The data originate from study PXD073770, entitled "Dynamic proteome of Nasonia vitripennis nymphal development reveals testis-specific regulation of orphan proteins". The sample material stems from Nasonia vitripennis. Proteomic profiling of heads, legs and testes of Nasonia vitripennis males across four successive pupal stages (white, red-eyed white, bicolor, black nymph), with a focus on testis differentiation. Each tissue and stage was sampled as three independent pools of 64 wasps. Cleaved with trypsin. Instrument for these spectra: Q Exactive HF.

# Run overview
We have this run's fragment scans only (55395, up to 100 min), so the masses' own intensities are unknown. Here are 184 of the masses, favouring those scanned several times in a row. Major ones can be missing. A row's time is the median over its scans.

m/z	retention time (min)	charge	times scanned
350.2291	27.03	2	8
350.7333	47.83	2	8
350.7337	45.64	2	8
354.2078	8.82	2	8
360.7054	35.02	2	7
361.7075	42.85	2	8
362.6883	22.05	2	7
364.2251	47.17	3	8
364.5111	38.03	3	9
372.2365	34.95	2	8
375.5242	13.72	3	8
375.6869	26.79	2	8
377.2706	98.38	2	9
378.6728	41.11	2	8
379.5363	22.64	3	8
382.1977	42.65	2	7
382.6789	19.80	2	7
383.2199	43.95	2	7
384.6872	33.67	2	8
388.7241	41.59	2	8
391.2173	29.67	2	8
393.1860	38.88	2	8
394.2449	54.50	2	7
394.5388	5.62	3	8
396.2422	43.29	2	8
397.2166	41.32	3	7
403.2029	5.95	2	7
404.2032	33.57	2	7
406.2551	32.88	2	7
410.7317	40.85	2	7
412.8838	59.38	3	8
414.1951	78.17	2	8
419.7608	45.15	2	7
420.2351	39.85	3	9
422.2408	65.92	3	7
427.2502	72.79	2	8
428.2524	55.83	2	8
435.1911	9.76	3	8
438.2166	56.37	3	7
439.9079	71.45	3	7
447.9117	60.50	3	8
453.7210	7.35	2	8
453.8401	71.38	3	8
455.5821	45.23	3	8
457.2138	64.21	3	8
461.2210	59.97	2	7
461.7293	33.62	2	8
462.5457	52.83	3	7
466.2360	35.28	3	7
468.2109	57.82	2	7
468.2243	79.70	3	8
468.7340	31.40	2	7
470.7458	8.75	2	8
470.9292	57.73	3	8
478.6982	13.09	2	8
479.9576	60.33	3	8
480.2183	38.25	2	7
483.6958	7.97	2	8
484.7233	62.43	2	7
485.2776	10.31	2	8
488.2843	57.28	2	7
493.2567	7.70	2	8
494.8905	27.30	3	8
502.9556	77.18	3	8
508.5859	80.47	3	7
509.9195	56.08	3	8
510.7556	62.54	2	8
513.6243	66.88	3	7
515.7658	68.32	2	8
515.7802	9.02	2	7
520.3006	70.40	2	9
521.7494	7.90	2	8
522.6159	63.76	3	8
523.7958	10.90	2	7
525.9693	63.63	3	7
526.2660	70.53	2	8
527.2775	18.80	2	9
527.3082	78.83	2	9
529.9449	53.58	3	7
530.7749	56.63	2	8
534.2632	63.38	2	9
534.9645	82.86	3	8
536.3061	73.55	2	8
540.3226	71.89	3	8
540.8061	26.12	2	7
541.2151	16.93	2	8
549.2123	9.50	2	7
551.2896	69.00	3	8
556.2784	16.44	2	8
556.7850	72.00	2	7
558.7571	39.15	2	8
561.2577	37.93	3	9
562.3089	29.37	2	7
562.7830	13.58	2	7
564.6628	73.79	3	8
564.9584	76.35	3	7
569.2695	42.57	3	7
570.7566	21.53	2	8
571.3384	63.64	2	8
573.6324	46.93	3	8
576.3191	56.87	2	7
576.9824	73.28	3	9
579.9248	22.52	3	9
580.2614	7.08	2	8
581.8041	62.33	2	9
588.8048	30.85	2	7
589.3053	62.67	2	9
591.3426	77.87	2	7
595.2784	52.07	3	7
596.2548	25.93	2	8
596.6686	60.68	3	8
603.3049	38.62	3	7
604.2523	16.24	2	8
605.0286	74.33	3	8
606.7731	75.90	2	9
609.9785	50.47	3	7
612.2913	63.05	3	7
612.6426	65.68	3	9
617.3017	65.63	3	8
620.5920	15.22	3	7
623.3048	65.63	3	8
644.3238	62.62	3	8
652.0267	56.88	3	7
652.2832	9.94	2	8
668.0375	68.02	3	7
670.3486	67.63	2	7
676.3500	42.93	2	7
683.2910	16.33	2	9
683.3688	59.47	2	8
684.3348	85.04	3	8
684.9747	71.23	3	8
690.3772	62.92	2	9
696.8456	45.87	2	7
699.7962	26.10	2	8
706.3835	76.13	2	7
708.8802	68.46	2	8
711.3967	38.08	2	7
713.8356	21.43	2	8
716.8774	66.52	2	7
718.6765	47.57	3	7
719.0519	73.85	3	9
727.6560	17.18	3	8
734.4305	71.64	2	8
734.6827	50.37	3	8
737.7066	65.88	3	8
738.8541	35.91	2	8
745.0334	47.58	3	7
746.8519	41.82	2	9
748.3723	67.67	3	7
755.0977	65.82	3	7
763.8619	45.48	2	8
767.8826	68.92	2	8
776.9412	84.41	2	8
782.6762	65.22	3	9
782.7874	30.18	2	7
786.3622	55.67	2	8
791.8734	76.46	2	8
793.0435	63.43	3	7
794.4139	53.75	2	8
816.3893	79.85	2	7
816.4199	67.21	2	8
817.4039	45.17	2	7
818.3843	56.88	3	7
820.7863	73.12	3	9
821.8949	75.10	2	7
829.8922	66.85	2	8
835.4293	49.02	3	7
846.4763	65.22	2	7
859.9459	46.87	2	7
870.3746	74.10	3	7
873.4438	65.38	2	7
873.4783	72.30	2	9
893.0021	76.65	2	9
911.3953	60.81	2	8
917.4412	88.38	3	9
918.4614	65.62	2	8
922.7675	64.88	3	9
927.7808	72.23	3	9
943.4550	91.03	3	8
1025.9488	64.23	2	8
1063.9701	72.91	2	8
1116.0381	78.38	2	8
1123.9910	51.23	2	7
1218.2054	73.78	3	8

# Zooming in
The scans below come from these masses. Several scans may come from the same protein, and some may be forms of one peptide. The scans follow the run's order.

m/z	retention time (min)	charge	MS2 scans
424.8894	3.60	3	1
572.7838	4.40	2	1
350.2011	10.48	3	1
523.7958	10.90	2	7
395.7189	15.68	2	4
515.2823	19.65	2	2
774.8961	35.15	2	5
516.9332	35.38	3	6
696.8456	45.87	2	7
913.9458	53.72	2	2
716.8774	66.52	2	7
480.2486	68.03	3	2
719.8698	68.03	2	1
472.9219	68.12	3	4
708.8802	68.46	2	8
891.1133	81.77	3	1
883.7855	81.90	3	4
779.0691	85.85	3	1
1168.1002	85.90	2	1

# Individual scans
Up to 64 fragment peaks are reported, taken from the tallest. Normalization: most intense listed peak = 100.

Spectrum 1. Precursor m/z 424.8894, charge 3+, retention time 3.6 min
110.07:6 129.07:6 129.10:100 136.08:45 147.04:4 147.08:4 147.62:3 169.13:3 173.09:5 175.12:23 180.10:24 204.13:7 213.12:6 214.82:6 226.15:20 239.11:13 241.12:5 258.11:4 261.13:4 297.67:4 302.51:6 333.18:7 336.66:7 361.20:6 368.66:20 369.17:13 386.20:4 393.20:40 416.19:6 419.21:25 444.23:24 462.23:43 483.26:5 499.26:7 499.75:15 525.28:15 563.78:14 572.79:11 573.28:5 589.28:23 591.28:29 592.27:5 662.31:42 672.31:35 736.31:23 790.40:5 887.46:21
What it could be:
1) KEQPKAEGTER (0.99)
Protein: SHSP domain-containing protein (100118132, A0A7M7G6A0)
Labelled peaks:
y4+ 462.23
y6+ 662.31
y5+ 591.28
p-NH3+++ 419.21
y8++ 444.23
y1+ 175.12
y8+ 887.46
y9-NH3++ 499.75
y10-H2O++ 563.78
b3-NH3+ 369.17
y10++ 572.79
b6-NH3++ 333.18
y9-H2O++ 499.26
b4+ 483.26
y7+ 790.40
b2-NH3+ 241.12
int. AEG 258.11
b5-NH3++ 297.67
b3+ 386.20

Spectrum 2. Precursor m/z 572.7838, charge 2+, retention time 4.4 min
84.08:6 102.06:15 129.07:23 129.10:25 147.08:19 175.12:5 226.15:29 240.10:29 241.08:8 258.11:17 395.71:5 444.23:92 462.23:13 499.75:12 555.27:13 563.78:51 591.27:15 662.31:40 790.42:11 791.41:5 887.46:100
Relative to scan 1, this peptide measures about 128.09 Da lighter. Shared peaks include that scan's y1+, y4+, y5+, y6+, y8+ and y8++. Shifted by that mass: scan 1's b3+ to 258.11 (b2+ here).
What it could be:
1) EQPKAEGTER (0.99)
Protein: SHSP domain-containing protein (100118132, A0A7M7G6A0)
Labelled peaks:
y8+ 887.46
y8++ 444.23
p-H2O++ 563.78
y6+ 662.31
b2-H2O+ 240.10
int. PK 226.15
b2+ 258.11
a1+ 102.06
y5+ 591.27
y4+ 462.23
y9-NH3++ 499.75
b2-NH3+ 241.08
K-NH3 immonium 84.08
y1+ 175.12
y7++ 395.71

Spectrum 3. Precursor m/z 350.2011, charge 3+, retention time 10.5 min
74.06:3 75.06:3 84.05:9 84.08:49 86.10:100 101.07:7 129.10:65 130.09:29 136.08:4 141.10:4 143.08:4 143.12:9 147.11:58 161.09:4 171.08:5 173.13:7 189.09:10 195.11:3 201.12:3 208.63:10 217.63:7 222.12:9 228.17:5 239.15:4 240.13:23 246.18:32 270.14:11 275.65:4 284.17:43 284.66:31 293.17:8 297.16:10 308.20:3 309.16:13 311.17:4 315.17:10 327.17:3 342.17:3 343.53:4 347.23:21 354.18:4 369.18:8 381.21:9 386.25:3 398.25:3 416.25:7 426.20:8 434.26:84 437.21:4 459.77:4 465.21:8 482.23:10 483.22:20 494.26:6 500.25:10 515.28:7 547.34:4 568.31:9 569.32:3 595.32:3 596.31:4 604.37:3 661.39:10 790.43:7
What it could be:
1) QKEGGISTVK at M+2 (0.99)
Protein: SHSP domain-containing protein (100118132, A0A7M7G6A0)
Labelled peaks:
L/I immonium 86.10
y4+ 434.26
y1-H2O+ 129.10
y1+ 147.11
K-NH3 immonium 84.08
y2+ 246.18
y1-NH3+ 130.09
b2-NH3+ 240.13
y3+ 347.23
b5-NH3+ 483.22
b5-H2O+ 482.23
int. ST 189.09
b5+ 500.25
int. KEG 315.17
int. KEG-H2O 297.16
y4-H2O++ 208.63
y7+ 661.39
E-H2O immonium 84.05
b4-NH3+ 426.20
b3-NH3+ 369.18
y4++ 217.63
y8+ 790.43
int. IS-CO 173.13
y4-H2O+ 416.25
a1+ 101.07
int. ST-H2O 171.08
y2-H2O+ 228.17
p-H2O+++ 343.53
int. ST-CO 161.09
b6-NH3+ 596.31
b2-H2O+ 239.15
y9++ 459.77
y5+ 547.34
b6-H2O+ 595.32
int. IS 201.12
y6+ 604.37
y1++ 74.06
b7-NH3++ 342.17

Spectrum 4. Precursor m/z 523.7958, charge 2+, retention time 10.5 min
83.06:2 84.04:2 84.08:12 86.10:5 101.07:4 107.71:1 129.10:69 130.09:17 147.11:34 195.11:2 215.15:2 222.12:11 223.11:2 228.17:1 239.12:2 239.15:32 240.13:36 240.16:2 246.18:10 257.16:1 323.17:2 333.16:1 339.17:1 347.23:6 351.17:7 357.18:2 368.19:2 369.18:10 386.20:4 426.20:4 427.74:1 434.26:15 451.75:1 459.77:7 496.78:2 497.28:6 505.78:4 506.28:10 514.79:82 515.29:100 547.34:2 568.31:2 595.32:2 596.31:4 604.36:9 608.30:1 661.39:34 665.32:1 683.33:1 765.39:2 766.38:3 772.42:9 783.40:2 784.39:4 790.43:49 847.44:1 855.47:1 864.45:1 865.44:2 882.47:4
What it could be:
1) QKEGGISTVK (0.99)
Protein: SHSP domain-containing protein (100118132, A0A7M7G6A0)
Labelled peaks:
p-NH3++ 515.29
p-H2O++ 514.79
y1-H2O+ 129.10
y8+ 790.43
b2-NH3+ 240.13
y1+ 147.11
y7+ 661.39
b2-H2O+ 239.15
y1-NH3+ 130.09
y4+ 434.26
K-NH3 immonium 84.08
b3-NH3+ 369.18
y2+ 246.18
y6+ 604.36
y8-H2O+ 772.42
y9++ 459.77
y3+ 347.23
L/I immonium 86.10
a1+ 101.07
b6-NH3+ 596.31
b4-NH3+ 426.20
b3+ 386.20
b9-H2O+ 882.47
y5+ 547.34
E-H2O immonium 84.04
b6-H2O+ 595.32
b8-H2O+ 783.40
b3-H2O+ 368.19
int. EGGI 357.18
b7-NH3+ 683.33
y2-H2O+ 228.17
b2+ 257.16

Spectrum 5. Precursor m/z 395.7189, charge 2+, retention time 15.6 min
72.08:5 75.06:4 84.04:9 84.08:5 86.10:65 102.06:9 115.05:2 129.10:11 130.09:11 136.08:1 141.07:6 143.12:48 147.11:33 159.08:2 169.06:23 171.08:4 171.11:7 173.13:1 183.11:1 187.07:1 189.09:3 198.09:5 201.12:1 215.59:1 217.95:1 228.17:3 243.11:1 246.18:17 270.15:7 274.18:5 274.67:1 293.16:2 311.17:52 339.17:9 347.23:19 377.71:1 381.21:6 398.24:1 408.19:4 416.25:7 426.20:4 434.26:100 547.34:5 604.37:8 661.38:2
Relative to scan 4, this peptide measures about 256.15 Da lighter. Shared peaks include that scan's y1+, y2+, y3+, y4+, y5+, y6+ and y7+.
What it could be:
1) EGGISTVK (0.99)
Protein: SHSP domain-containing protein (100118132, A0A7M7G6A0)
Labelled peaks:
y4+ 434.26
L/I immonium 86.10
int. GI-CO 143.12
y1+ 147.11
b2-H2O+ 169.06
y3+ 347.23
y2+ 246.18
y1-NH3+ 130.09
y1-H2O+ 129.10
E-H2O immonium 84.04
a1+ 102.06
b4-H2O+ 339.17
y6+ 604.37
y4-H2O+ 416.25
int. GI 171.11
y5+ 547.34
K-NH3 immonium 84.08
y5++ 274.18
V immonium 72.08
b5-H2O+ 426.20
int. ST-H2O 171.08
y2-H2O+ 228.17
int. ST 189.09
a2+ 159.08
y7+ 661.38
int. GG 115.05
int. IS 201.12
b2+ 187.07
int. IS-CO 173.13
int. IS-H2O 183.11

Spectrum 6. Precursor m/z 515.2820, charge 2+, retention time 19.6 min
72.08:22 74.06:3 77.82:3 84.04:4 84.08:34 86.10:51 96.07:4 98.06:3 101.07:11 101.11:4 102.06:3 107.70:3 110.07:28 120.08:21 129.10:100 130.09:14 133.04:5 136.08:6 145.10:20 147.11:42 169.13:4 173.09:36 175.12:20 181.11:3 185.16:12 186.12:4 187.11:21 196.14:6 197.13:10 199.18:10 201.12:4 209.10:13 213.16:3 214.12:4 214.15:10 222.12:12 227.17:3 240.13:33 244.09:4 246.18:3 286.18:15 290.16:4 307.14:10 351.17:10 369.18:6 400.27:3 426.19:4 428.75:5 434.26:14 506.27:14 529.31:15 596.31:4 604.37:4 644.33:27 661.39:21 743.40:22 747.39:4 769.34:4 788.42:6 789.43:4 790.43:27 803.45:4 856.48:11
Relative to scan 4, the neutral mass is about 17.03 Da lighter. Recurring here: that scan's y1+, y2+, y4+, y6+, y7+ and y8+. Shifted by that mass: that scan's b2+ to 240.13, b3+ to 369.18.
What it could be:
1) (-17.03)-QKEGGISTVK (0.99)
Protein: SHSP domain-containing protein (100118132, A0A7M7G6A0)
Labelled peaks:
y1-H2O+ 129.10
L/I immonium 86.10
y1+ 147.11
K-NH3 immonium 84.08
b2+ 240.13
y8+ 790.43
V immonium 72.08
y7+ 661.39
p-H2O++ 506.27
y4+ 434.26
y1-NH3+ 130.09
b2-H2O+ 222.12
Q immonium 101.07
b3-H2O+ 351.17
b3+ 369.18
int. EGG 244.09
y6+ 604.37
b4+ 426.19
K immonium 101.11
a1+ 84.04
y2+ 246.18
E immonium 102.06
T immonium 74.06
Probable co-eluting peptide: TALVDERPK/2 at m/z 514.79, with b2+ 173.09, b3+ 286.18, y3+ 400.27, y4+ 529.31, y5+ 644.33, y6+ 743.40, y7+ 856.48

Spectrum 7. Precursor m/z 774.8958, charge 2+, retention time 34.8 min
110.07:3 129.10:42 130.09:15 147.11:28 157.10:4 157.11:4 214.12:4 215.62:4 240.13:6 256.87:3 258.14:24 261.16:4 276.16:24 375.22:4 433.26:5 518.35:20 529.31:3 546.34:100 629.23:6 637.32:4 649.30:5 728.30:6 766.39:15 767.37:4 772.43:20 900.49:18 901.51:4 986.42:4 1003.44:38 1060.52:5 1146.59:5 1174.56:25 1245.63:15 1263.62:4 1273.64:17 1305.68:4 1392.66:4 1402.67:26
What it could be:
1) RYLIPEQC(+57.02)NVEK (0.99)
Protein: SHSP domain-containing protein (100118132, A0A7M7G6A0)
Labelled peaks:
b4+ 546.34
y1-H2O+ 129.10
y8+ 1003.44
y1+ 147.11
b11+ 1402.67
b9+ 1174.56
y2-H2O+ 258.14
y2+ 276.16
a4+ 518.35
b6+ 772.43
b7+ 900.49
b10+ 1273.64
p-NH3++ 766.39
a10+ 1245.63
y1-NH3+ 130.09
int. PEQC(+57.02)NV 728.30
int. PEQC(+57.02)N 629.23
b8+ 1060.52
b3+ 433.26
y5+ 649.30
b10++ 637.32
y11+ 1392.66
y8-NH3+ 986.42
y3+ 375.22
int. NV 214.12
b4-NH3+ 529.31

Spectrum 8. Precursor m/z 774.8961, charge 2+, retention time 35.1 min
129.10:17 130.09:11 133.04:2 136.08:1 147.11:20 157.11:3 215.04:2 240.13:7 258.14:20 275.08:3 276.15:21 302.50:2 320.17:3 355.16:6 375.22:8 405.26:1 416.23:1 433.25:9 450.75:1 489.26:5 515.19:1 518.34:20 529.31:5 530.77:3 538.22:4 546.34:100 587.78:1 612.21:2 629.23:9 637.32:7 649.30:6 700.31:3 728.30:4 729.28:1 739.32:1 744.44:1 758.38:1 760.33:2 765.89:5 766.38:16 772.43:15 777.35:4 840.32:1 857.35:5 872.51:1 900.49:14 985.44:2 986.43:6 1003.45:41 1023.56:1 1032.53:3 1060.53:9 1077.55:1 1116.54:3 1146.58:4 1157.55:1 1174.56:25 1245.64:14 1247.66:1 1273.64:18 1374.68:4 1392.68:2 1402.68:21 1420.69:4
The same precursor as scan 7 and at about the same time. Shared peaks include that scan's b10++, b11+, y1+, y2+, y3+, y5+, y8+ and y11+.
What it could be:
1) RYLIPEQC(+57.02)NVEK (0.99)
Protein: SHSP domain-containing protein (100118132, A0A7M7G6A0)
Labelled peaks:
b4+ 546.34
y8+ 1003.45
b9+ 1174.56
b11+ 1402.68
y2+ 276.15
y2-H2O+ 258.14
a4+ 518.34
y1+ 147.11
b10+ 1273.64
y1-H2O+ 129.10
p-NH3++ 766.38
b6+ 772.43
a10+ 1245.64
b7+ 900.49
y1-NH3+ 130.09
b3+ 433.25
int. PEQC(+57.02)N 629.23
b8+ 1060.53
y3+ 375.22
b10++ 637.32
int. PEQ 355.16
y5+ 649.30
y8-NH3+ 986.43
y4+ 489.26
b4-NH3+ 529.31
p-H2O++ 765.89
int. PEQC(+57.02)NV 728.30
y6+ 777.35
y11-H2O+ 1374.68
a9+ 1146.58
a8+ 1032.53
int. C(+57.02)N 275.08
b8++ 530.77
y9+ 1116.54
b2+ 320.17
y8-H2O+ 985.44
y6-NH3+ 760.33
y11+ 1392.68
C(cam) immonium 133.04
b9-NH3+ 1157.55
a3+ 405.26
b7++ 450.75
int. PEQC(+57.02) 515.19
a6+ 744.44
b9++ 587.78
b3-NH3+ 416.23
Y immonium 136.08

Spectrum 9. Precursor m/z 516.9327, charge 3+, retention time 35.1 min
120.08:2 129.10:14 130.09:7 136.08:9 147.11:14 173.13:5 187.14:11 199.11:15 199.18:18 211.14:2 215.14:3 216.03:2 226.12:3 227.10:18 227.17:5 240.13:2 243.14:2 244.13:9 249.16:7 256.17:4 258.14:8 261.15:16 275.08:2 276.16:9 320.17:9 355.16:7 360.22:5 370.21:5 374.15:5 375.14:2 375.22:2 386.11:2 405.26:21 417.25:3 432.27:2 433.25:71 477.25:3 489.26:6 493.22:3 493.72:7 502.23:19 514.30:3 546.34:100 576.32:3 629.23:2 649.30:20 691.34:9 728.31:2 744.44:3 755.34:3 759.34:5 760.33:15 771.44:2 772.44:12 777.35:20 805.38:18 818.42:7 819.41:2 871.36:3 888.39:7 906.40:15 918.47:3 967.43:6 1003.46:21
Same neutral mass as scan 7, in a different charge state and at about the same time. Recurring here: scan 7's b3+, b4+, b6+, y1+, y2+, y3+, y5+ and y8+.
What it could be:
1) RYLIPEQC(+57.02)NVEK (0.99)
Protein: SHSP domain-containing protein (100118132, A0A7M7G6A0)
Labelled peaks:
b4+ 546.34
b3+ 433.25
y8+ 1003.46
a3+ 405.26
y5+ 649.30
y6+ 777.35
y8++ 502.23
int. LI-CO 199.18
int. PE 227.10
y7+ 906.40
int. PE-CO 199.11
y6-NH3+ 760.33
y1-H2O+ 129.10
y1+ 147.11
b6+ 772.44
b2+ 320.17
y2+ 276.16
Y immonium 136.08
y2-H2O+ 258.14
int. PEQ 355.16
y1-NH3+ 130.09
y7-H2O+ 888.39
y8-NH3++ 493.72
y4+ 489.26
int. LI 227.17
y6-H2O+ 759.34
int. C(+57.02)NV 374.15
y8-H2O++ 493.22
a6+ 744.44
int. PEQC(+57.02)N 629.23
int. IP 211.14
int. C(+57.02)N 275.08
y3+ 375.22
int. PEQC(+57.02)NV 728.31

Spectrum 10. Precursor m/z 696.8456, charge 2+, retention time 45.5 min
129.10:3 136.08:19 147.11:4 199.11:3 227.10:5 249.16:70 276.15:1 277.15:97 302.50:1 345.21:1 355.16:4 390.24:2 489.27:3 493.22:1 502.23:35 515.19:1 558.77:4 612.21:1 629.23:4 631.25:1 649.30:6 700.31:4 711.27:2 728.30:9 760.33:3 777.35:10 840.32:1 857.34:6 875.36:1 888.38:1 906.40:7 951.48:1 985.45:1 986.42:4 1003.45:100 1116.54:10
Relative to scan 9, the neutral mass is about 156.10 Da lighter. The peaks in common include scan 9's y1+, y2+, y4+, y5+, y6+, y7+, y8+ and y8++. Shifted by that mass: scan 9's b3+ to 277.15 (b2+ here), b4+ to 390.24 (b3+ here).
What it could be:
1) YLIPEQC(+57.02)NVEK (0.99)
Protein: SHSP domain-containing protein (100118132, A0A7M7G6A0)
Labelled peaks:
y8+ 1003.45
b2+ 277.15
a2+ 249.16
y8++ 502.23
Y immonium 136.08
y9+ 1116.54
y6+ 777.35
int. PEQC(+57.02)NV 728.30
y7+ 906.40
y5+ 649.30
int. PE 227.10
int. PEQC(+57.02)N 629.23
int. PEQ 355.16
y9++ 558.77
y1+ 147.11
y8-NH3+ 986.42
y6-NH3+ 760.33
y4+ 489.27
int. PE-CO 199.11
y1-H2O+ 129.10
b3+ 390.24
y8-H2O+ 985.45
y8-H2O++ 493.22
y7-H2O+ 888.38
int. PEQC(+57.02) 515.19
y2+ 276.15

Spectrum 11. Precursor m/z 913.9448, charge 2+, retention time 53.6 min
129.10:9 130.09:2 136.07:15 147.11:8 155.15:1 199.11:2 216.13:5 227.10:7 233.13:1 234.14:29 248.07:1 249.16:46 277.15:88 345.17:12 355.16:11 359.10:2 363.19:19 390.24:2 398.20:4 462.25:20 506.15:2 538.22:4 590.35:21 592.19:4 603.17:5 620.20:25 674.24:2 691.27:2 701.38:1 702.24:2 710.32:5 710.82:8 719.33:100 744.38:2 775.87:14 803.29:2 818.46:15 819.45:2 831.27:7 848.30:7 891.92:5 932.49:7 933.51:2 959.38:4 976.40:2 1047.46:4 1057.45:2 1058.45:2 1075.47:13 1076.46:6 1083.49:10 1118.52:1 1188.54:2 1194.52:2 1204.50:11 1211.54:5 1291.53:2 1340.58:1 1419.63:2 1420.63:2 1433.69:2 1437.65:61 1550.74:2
Compared with scan 10, this peptide measures about 434.20 Da heavier. The peaks in common include that scan's b2+, b3+ and y1+. Moved by the same mass, divided by the ion's charge: scan 10's y5+ to 1083.49 (y9+ here), y6+ to 1211.54 (y10+ here), y7+ to 1340.58 (y11+ here), y8+ to 1437.65 (y12+ here), y8++ to 719.33 (y12++ here).
What it could be:
1) YLIPEQC(+47.98)NVEKVESK (0.90)
Protein: SHSP domain-containing protein (100118132, A0A7M7G6A0)
Labelled peaks:
y12++ 719.33
b2+ 277.15
y12+ 1437.65
a2+ 249.16
y2+ 234.14
int. PEQC(+47.98)N 620.20
y5+ 590.35
y4+ 462.25
y3+ 363.19
y7+ 818.46
Y immonium 136.07
y13++ 775.87
y3-H2O+ 345.17
int. PEQ 355.16
y9+ 1083.49
y1-H2O+ 129.10
y1+ 147.11
y12-NH3++ 710.82
int. PE 227.10
y8+ 932.49
y2-H2O+ 216.13
y12-H2O++ 710.32
y10+ 1211.54
int. PEQC(+47.98) 506.15
int. PE-CO 199.11
b3+ 390.24
y12-NH3+ 1420.63
y12-H2O+ 1419.63
y1-NH3+ 130.09
y13+ 1550.74
y10-NH3+ 1194.52
b6+ 744.38
y11+ 1340.58
y6-H2O+ 701.38

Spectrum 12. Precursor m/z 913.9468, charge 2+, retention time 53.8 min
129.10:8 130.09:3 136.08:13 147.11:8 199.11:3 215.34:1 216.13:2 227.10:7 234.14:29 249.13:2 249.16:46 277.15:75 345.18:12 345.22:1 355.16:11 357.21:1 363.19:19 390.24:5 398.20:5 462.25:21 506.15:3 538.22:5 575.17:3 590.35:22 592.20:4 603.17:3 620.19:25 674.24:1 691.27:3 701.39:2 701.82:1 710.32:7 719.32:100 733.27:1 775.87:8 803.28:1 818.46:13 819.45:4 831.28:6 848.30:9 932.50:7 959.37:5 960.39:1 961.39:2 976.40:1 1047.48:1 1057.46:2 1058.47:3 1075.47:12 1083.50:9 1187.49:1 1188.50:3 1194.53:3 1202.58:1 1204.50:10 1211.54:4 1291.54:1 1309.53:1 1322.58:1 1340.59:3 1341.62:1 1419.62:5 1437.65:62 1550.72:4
Same precursor as scan 11 and at about the same time. Recurring here: that scan's y8+, y9+, y10+, y11+, y12+, y12++, y13+ and y13++.
What it could be:
1) YLIPEQC(+47.98)NVEKVESK (0.90)
Protein: SHSP domain-containing protein (100118132, A0A7M7G6A0)
Labelled peaks:
y12++ 719.32
b2+ 277.15
y12+ 1437.65
a2+ 249.16
y2+ 234.14
int. PEQC(+47.98)N 620.19
y5+ 590.35
y4+ 462.25
y3+ 363.19
y7+ 818.46
Y immonium 136.08
y3-H2O+ 345.18
int. PEQ 355.16
y9+ 1083.50
y1+ 147.11
y13++ 775.87
y1-H2O+ 129.10
y12-H2O++ 710.32
y8+ 932.50
int. PE 227.10
y12-H2O+ 1419.62
b3+ 390.24
y10+ 1211.54
y13+ 1550.72
int. PE-CO 199.11
y11+ 1340.59
int. PEQC(+47.98) 506.15
y10-NH3+ 1194.53
y1-NH3+ 130.09
y2-H2O+ 216.13
int. VEK 357.21
y11-H2O+ 1322.58

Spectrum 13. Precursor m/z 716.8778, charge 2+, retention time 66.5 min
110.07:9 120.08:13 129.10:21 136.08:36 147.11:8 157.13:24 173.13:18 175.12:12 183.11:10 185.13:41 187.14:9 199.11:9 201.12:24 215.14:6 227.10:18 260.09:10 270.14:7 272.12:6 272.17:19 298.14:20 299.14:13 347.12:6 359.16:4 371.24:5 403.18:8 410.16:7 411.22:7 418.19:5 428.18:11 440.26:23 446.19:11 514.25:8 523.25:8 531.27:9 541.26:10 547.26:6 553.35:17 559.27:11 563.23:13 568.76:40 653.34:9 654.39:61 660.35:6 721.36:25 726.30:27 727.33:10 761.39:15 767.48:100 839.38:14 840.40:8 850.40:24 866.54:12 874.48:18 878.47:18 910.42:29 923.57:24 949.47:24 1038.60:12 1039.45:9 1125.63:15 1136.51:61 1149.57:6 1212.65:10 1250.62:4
What it could be: no peptide assigned

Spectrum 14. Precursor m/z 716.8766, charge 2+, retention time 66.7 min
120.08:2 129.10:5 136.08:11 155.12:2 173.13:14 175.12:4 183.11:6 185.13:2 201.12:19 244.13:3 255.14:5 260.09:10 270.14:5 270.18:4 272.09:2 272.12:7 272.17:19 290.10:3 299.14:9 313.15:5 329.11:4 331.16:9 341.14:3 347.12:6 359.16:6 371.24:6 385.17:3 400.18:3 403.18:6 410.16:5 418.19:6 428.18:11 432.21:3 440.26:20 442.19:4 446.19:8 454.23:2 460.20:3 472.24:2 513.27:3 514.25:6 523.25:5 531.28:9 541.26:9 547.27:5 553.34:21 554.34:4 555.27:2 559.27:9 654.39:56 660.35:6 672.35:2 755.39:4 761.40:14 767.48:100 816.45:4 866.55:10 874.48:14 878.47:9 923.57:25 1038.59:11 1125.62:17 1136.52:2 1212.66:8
What it could be: none found

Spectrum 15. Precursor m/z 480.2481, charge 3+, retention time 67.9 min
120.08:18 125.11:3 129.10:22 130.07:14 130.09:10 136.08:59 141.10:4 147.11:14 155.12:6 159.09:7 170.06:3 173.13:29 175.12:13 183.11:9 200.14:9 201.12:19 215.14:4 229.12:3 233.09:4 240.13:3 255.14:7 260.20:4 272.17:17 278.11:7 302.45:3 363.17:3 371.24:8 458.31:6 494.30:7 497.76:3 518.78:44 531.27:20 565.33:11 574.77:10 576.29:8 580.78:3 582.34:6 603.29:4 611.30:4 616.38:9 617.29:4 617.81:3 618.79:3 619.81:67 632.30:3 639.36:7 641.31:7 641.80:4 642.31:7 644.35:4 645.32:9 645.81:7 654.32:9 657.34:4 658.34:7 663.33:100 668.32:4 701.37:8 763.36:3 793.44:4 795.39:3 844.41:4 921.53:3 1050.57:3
What it could be:
1) LSSDGVLTIC(+57.02)VPR plus a sodium ion in place of a proton (+21.982 Da), site not determined (0.90)
Protein: SHSP domain-containing protein (100118132, A0A7M7G6A0)
Labelled peaks:
y12++ 663.33
y11++ 619.81
a2+ 173.13
y4+ 531.27
b2+ 201.12
y2+ 272.17
y1+ 175.12
y12-H2O++ 654.32
b2-H2O+ 183.11
y10++ 576.29
y3+ 371.24
y2-NH3+ 255.14
y11-NH3++ 611.30
int. LT 215.14
y5+ 644.35
b8+ 795.39

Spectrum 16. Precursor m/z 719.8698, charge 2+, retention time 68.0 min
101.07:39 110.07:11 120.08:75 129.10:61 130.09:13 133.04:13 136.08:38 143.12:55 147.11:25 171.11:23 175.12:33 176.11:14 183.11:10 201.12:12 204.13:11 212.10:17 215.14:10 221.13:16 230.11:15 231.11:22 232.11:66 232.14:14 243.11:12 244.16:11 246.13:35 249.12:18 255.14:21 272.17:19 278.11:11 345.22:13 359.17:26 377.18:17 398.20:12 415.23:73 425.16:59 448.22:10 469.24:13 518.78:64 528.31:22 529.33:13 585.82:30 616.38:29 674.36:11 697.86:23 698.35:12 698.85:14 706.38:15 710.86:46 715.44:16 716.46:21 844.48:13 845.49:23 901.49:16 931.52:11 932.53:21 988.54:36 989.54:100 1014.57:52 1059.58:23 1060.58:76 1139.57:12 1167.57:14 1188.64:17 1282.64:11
What it could be:
1) LSSDGVLTIC(+57.02)VPR plus a sodium ion in place of a proton (+21.982 Da), site not determined (0.40)
Protein: SHSP domain-containing protein (100118132, A0A7M7G6A0), if the peptide is right
Labelled peaks:
b4+ 425.16
y9+ 1014.57
p-H2O++ 710.86
y1+ 175.12
y2-NH3+ 255.14
y2+ 272.17
b11+ 1167.57
C(cam) immonium 133.04
a11+ 1139.57
b2+ 201.12
b2-H2O+ 183.11

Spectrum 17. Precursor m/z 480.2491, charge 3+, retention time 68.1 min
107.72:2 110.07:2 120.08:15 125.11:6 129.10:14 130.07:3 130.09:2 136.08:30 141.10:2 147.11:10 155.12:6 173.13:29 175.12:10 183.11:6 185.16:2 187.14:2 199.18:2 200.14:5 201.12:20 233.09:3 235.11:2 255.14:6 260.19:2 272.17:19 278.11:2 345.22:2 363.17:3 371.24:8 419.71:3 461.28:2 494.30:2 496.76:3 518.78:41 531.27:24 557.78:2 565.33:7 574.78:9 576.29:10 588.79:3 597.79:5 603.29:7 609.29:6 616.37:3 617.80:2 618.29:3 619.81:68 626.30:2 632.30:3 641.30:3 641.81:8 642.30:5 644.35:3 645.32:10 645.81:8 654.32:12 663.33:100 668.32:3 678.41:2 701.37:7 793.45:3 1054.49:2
Same precursor as scan 15 and at about the same time. Recurring here: that scan's y1+, y2+, y3+, y4+, y5+, y10++, y11++ and y12++.
What it could be:
1) LSSDGVLTIC(+57.02)VPR and a sodium ion in place of a proton (+21.982 Da), position not fixed by the fragments (0.90)
Protein: SHSP domain-containing protein (100118132, A0A7M7G6A0)
Labelled peaks:
y12++ 663.33
y11++ 619.81
a2+ 173.13
y4+ 531.27
b2+ 201.12
y2+ 272.17
y12-H2O++ 654.32
y1+ 175.12
y10++ 576.29
y3+ 371.24
b2-H2O+ 183.11
y2-NH3+ 255.14
y5+ 644.35

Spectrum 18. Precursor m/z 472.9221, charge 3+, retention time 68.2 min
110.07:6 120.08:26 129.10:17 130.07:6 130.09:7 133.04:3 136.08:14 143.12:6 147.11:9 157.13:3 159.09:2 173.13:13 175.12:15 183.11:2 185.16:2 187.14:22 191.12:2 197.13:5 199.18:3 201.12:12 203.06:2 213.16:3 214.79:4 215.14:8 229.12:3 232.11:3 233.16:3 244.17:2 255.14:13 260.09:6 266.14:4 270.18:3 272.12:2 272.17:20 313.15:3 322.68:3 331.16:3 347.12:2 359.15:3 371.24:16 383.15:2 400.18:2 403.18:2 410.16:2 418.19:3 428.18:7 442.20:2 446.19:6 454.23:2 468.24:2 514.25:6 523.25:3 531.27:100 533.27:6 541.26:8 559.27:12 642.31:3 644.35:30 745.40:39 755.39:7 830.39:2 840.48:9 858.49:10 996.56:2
Compared with scan 15, this peptide measures about 21.98 Da lighter. Recurring here: that scan's b2+, y1+, y2+, y3+, y4+ and y5+.
What it could be:
1) LSSDGVLTIC(+57.02)VPR (0.99)
Protein: SHSP domain-containing protein (100118132, A0A7M7G6A0)
Labelled peaks:
y4+ 531.27
y6+ 745.40
y5+ 644.35
int. LT-CO 187.14
y2+ 272.17
y3+ 371.24
y1+ 175.12
y2-NH3+ 255.14
a2+ 173.13
b2+ 201.12
b6+ 559.27
y7+ 858.49
y7-H2O+ 840.48
int. LT 215.14
b6-H2O+ 541.26
b8-H2O+ 755.39
int. SDG 260.09
y4-NH3+ 514.25
int. VP 197.13
y4++ 266.14
int. GVL 270.18
y5++ 322.68
C(cam) immonium 133.04
int. VL 213.16
int. SDGV 359.15
int. SSDG 347.12
y9-H2O+ 996.56
b4+ 403.18
b2-H2O+ 183.11
int. DGV 272.12
b5-H2O+ 442.20
int. VL-CO 185.16
int. SD 203.06

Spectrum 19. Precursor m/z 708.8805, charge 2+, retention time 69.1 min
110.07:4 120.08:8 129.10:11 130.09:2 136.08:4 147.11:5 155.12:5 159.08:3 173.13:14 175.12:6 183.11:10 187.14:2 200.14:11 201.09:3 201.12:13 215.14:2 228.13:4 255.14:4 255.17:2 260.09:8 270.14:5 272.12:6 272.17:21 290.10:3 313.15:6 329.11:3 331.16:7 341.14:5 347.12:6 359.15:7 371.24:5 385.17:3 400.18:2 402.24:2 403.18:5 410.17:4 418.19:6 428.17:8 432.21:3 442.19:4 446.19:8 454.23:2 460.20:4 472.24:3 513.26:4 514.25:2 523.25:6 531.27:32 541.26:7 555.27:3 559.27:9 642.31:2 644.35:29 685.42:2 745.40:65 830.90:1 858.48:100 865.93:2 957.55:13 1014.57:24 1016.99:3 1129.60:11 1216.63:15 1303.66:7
Same neutral mass as scan 18, in a different charge state. Shared peaks include that scan's b6+, y1+, y2+, y3+, y4+, y5+, y6+ and y7+.
What it could be:
1) LSSDGVLTIC(+57.02)VPR (0.99)
Protein: SHSP domain-containing protein (100118132, A0A7M7G6A0)
Labelled peaks:
y7+ 858.48
y6+ 745.40
y4+ 531.27
y5+ 644.35
y9+ 1014.57
y2+ 272.17
y11+ 1216.63
a2+ 173.13
y8+ 957.55
b2+ 201.12
y10+ 1129.60
b2-H2O+ 183.11
b6+ 559.27
int. SDG 260.09
b6-H2O+ 541.26
y12+ 1303.66
int. SDGV 359.15
int. DGV 272.12
int. SSDG 347.12
y1+ 175.12
b3-H2O+ 270.14
y3+ 371.24
b4+ 403.18
b5-H2O+ 442.19
y2-NH3+ 255.14
y4-H2O+ 513.26
b5+ 460.20
b4-H2O+ 385.17
a5+ 432.21
int. SSD 290.10
int. LT-CO 187.14
int. LT 215.14

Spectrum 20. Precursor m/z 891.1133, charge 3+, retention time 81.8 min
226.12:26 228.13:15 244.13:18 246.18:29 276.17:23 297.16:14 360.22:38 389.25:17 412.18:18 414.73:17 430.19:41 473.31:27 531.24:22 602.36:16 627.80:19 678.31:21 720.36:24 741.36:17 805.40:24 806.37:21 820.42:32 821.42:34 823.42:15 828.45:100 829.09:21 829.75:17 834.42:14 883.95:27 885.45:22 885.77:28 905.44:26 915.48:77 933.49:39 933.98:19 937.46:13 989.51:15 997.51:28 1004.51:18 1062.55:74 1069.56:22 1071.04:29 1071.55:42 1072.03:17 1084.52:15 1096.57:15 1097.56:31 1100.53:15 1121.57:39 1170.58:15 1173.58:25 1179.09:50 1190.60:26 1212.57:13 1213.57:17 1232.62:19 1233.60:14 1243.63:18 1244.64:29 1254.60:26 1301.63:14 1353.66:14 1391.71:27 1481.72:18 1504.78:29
What it could be:
1) ADKDTFQVVLDVQQFSPEEINVK with a sodium ion in place of a proton (+21.982 Da); the site is not settled (0.90)
Protein: SHSP domain-containing protein (100118132, A0A7M7G6A0)
Labelled peaks:
y7+ 828.45
y8+ 915.48
y9+ 1062.55
y20++ 1179.09
y18++ isotope 1071.55
b4+ 430.19
y16++ 933.49
y19++ 1121.57
y3+ 360.22
y2+ 246.18
y18++ 1071.04
y17++ 997.51
y15++ 883.95
y4+ 473.31
b11+ 1254.60
y10+ 1190.60
b8+ 905.44
y10-NH3+ 1173.58
b14++ 805.40
p-NH3+++ 885.45
b5+ 531.24
b7+ 806.37
b6+ 678.31
y21+++ 829.09
b11++ 627.80
int. DK 244.13
b9+ 1004.51
b4-H2O+ 412.18
b13+ 1481.72
b21++ 1213.57
b13++ 741.36
y7++ 414.73
y5+ 602.36
int. QV 228.13
y20-NH3++ 1170.58
y14++ 834.42
b3-H2O+ 297.16
y11-NH3+ 1301.63
b12+ 1353.66

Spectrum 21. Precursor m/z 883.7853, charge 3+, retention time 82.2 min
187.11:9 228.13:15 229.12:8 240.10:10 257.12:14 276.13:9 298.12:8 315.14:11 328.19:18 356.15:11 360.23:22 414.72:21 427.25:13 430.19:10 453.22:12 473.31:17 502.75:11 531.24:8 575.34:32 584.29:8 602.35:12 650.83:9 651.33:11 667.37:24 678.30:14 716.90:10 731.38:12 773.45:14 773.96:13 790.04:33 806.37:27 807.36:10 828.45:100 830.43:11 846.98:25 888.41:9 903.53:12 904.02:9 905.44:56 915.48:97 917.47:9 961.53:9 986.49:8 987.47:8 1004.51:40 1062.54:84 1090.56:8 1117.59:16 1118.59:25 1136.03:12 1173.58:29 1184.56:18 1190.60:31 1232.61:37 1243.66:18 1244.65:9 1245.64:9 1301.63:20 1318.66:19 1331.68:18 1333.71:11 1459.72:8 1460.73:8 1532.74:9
Compared with scan 20, this peptide measures about 21.98 Da lighter. The peaks in common include scan 20's y3+, y4+, y5+, y7+, y7++, y8+, y9+ and y10+. Moved by the same mass: scan 20's b11+ to 1232.61, b12+ to 1331.68, b13+ to 1459.72.
What it could be:
1) ADKDTFQVVLDVQQFSPEEINVK (0.99)
Protein: SHSP domain-containing protein (100118132, A0A7M7G6A0)
Labelled peaks:
y7+ 828.45
y8+ 915.48
y9+ 1062.54
b8+ 905.44
b9+ 1004.51
b11+ 1232.61
y10+ 1190.60
y10-NH3+ 1173.58
b7+ 806.37
y3+ 360.23
y7++ 414.72
y11-NH3+ 1301.63
y11+ 1318.66
b12+ 1331.68
int. VLD 328.19
y4+ 473.31
b10+ 1117.59
int. QV 228.13
int. QQ 257.12
b6+ 678.30
int. VVLD 427.25
b8++ 453.22
y6+ 731.38
y5+ 602.35
int. PEE 356.15
y11-NH3++ 651.33
b9++ 502.75
b4+ 430.19
y13+ 1532.74
int. FQ 276.13
b8-NH3+ 888.41
y11-H2O++ 650.83
b9-H2O+ 986.49
b5+ 531.24
int. LD 229.12
b13+ isotope 1460.73
b9-NH3+ 987.47
b13+ 1459.72

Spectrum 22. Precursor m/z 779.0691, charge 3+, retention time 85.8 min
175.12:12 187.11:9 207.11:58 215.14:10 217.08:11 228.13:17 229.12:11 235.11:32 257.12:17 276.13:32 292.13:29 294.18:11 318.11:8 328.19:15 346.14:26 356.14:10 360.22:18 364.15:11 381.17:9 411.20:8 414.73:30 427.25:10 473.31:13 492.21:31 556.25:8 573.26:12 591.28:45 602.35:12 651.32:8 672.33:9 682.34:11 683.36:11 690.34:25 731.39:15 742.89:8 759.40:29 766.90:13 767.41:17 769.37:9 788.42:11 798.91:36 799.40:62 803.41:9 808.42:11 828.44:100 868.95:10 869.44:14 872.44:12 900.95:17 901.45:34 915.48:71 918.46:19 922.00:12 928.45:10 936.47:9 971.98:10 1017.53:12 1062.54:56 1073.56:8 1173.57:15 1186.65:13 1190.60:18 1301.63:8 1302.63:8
Against scan 21, the neutral mass is about 314.15 Da lighter. The peaks in common include scan 21's y4+, y5+, y6+, y7+, y7++, y8+, y9+ and y10+. Shifted by that mass: scan 21's b6+ to 364.15 (b3+ here), b7+ to 492.21 (b4+ here), b8+ to 591.28 (b5+ here), b11+ to 918.46 (b8+ here).
What it could be:
1) DTFQVVLDVQQFSPEEINVK (0.99)
Protein: SHSP domain-containing protein (100118132, A0A7M7G6A0)
Labelled peaks:
y7+ 828.44
y8+ 915.48
int. FS-CO 207.11
y9+ 1062.54
b5+ 591.28
int. FQ 276.13
int. FS 235.11
b4+ 492.21
y7++ 414.73
b3-H2O+ 346.14
b6+ 690.34
b8+ 918.46
y3+ 360.22
y10+ 1190.60
int. QV 228.13
int. QQ 257.12
int. VLD 328.19
y10-NH3+ 1173.57
y6+ 731.39
y4+ 473.31
y5+ 602.35
b5-H2O+ 573.26
int. LD 229.12
b3+ 364.15
int. PEEINV 682.34
b2+ 217.08
int. VVLD 427.25
int. PEE 356.14
b6-H2O+ 672.33
y11-NH3+ isotope 1302.63
y11-NH3++ 651.32
y11-NH3+ 1301.63

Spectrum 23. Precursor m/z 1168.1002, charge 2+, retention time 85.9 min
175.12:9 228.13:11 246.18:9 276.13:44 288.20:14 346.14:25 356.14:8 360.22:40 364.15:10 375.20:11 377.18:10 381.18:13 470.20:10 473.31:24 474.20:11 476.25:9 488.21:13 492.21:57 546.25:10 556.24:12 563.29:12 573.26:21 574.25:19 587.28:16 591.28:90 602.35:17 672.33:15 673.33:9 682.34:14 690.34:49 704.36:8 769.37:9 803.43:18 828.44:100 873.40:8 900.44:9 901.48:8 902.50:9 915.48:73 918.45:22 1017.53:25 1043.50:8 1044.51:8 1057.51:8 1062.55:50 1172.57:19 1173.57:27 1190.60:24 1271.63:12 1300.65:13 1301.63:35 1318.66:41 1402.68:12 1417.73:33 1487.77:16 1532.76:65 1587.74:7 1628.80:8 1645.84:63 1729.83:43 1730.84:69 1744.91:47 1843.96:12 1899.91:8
The same neutral mass as scan 22, in a different charge state and at about the same time. Shared peaks include scan 22's b8+, y3+, y4+, y5+, y7+, y8+, y9+ and y10+.
What it could be:
1) DTFQVVLDVQQFSPEEINVK (0.99)
Protein: SHSP domain-containing protein (100118132, A0A7M7G6A0)
Labelled peaks:
y7+ 828.44
b5+ 591.28
y8+ 915.48
y13+ 1532.76
y14+ 1645.84
b4+ 492.21
y9+ 1062.55
b6+ 690.34
y15+ 1744.91
int. FQ 276.13
y11+ 1318.66
y3+ 360.22
y11-NH3+ 1301.63
y12+ 1417.73
y10-NH3+ 1173.57
b3-H2O+ 346.14
b9+ 1017.53
y10+ 1190.60
y4+ 473.31
b8+ 918.45
b5-H2O+ 573.26
b5-NH3+ 574.25
b7+ 803.43
y5+ 602.35
b6-H2O+ 672.33
int. PEEINV 682.34
y11-H2O+ 1300.65
y16+ 1843.96
int. QV 228.13
b4-H2O+ 474.20
int. FQV 375.20
b3+ 364.15
int. TFQ 377.18
y2+ 246.18
int. TFQV 476.25
b8-H2O+ 900.44
int. PEE 356.14
y14-NH3+ 1628.80

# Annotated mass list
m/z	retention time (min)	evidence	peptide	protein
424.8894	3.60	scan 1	KEQPKAEGTER	SHSP domain-containing protein (A0A7M7G6A0)
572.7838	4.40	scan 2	EQPKAEGTER	SHSP domain-containing protein (A0A7M7G6A0)
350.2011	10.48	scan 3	QKEGGISTVK at M+2	SHSP domain-containing protein (A0A7M7G6A0)
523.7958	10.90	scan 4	QKEGGISTVK	SHSP domain-containing protein (A0A7M7G6A0)
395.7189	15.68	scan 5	EGGISTVK	SHSP domain-containing protein (A0A7M7G6A0)
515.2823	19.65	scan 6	(-17.03)-QKEGGISTVK	SHSP domain-containing protein (A0A7M7G6A0)
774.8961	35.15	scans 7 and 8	RYLIPEQC(+57.02)NVEK	SHSP domain-containing protein (A0A7M7G6A0)
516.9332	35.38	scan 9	RYLIPEQC(+57.02)NVEK	SHSP domain-containing protein (A0A7M7G6A0)
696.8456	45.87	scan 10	YLIPEQC(+57.02)NVEK	SHSP domain-containing protein (A0A7M7G6A0)
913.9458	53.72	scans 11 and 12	YLIPEQC(+47.98)NVEKVESK	SHSP domain-containing protein (A0A7M7G6A0)
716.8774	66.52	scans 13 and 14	not assigned	-
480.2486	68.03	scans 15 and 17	LSSDGVLTIC(+57.02)VPR plus a sodium ion in place of a proton (+21.982 Da), site not determined	SHSP domain-containing protein (A0A7M7G6A0)
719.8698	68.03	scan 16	LSSDGVLTIC(+57.02)VPR with a sodium ion in place of a proton (+21.982 Da) (unlocalised) (only a guess)	SHSP domain-containing protein (A0A7M7G6A0), if the peptide is right
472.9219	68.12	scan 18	LSSDGVLTIC(+57.02)VPR	SHSP domain-containing protein (A0A7M7G6A0)
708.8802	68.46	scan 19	LSSDGVLTIC(+57.02)VPR	SHSP domain-containing protein (A0A7M7G6A0)
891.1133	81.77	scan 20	ADKDTFQVVLDVQQFSPEEINVK with a sodium ion in place of a proton (+21.982 Da) (unlocalised)	SHSP domain-containing protein (A0A7M7G6A0)
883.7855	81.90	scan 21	ADKDTFQVVLDVQQFSPEEINVK	SHSP domain-containing protein (A0A7M7G6A0)
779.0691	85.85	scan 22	DTFQVVLDVQQFSPEEINVK	SHSP domain-containing protein (A0A7M7G6A0)
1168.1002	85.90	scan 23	DTFQVVLDVQQFSPEEINVK	SHSP domain-containing protein (A0A7M7G6A0)

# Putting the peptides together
- Scans 1, 2, 3, 4, 5, 6, 7, 8, 9, 10, 11, 12, 15, 17, 18, 19, 20, 21, 22 and 23: 10 peptides of SHSP domain-containing protein (100118132, A0A7M7G6A0). These scans cover residues 81-113 and 142-181 of its 208 residues. Scan 16 may belong here too.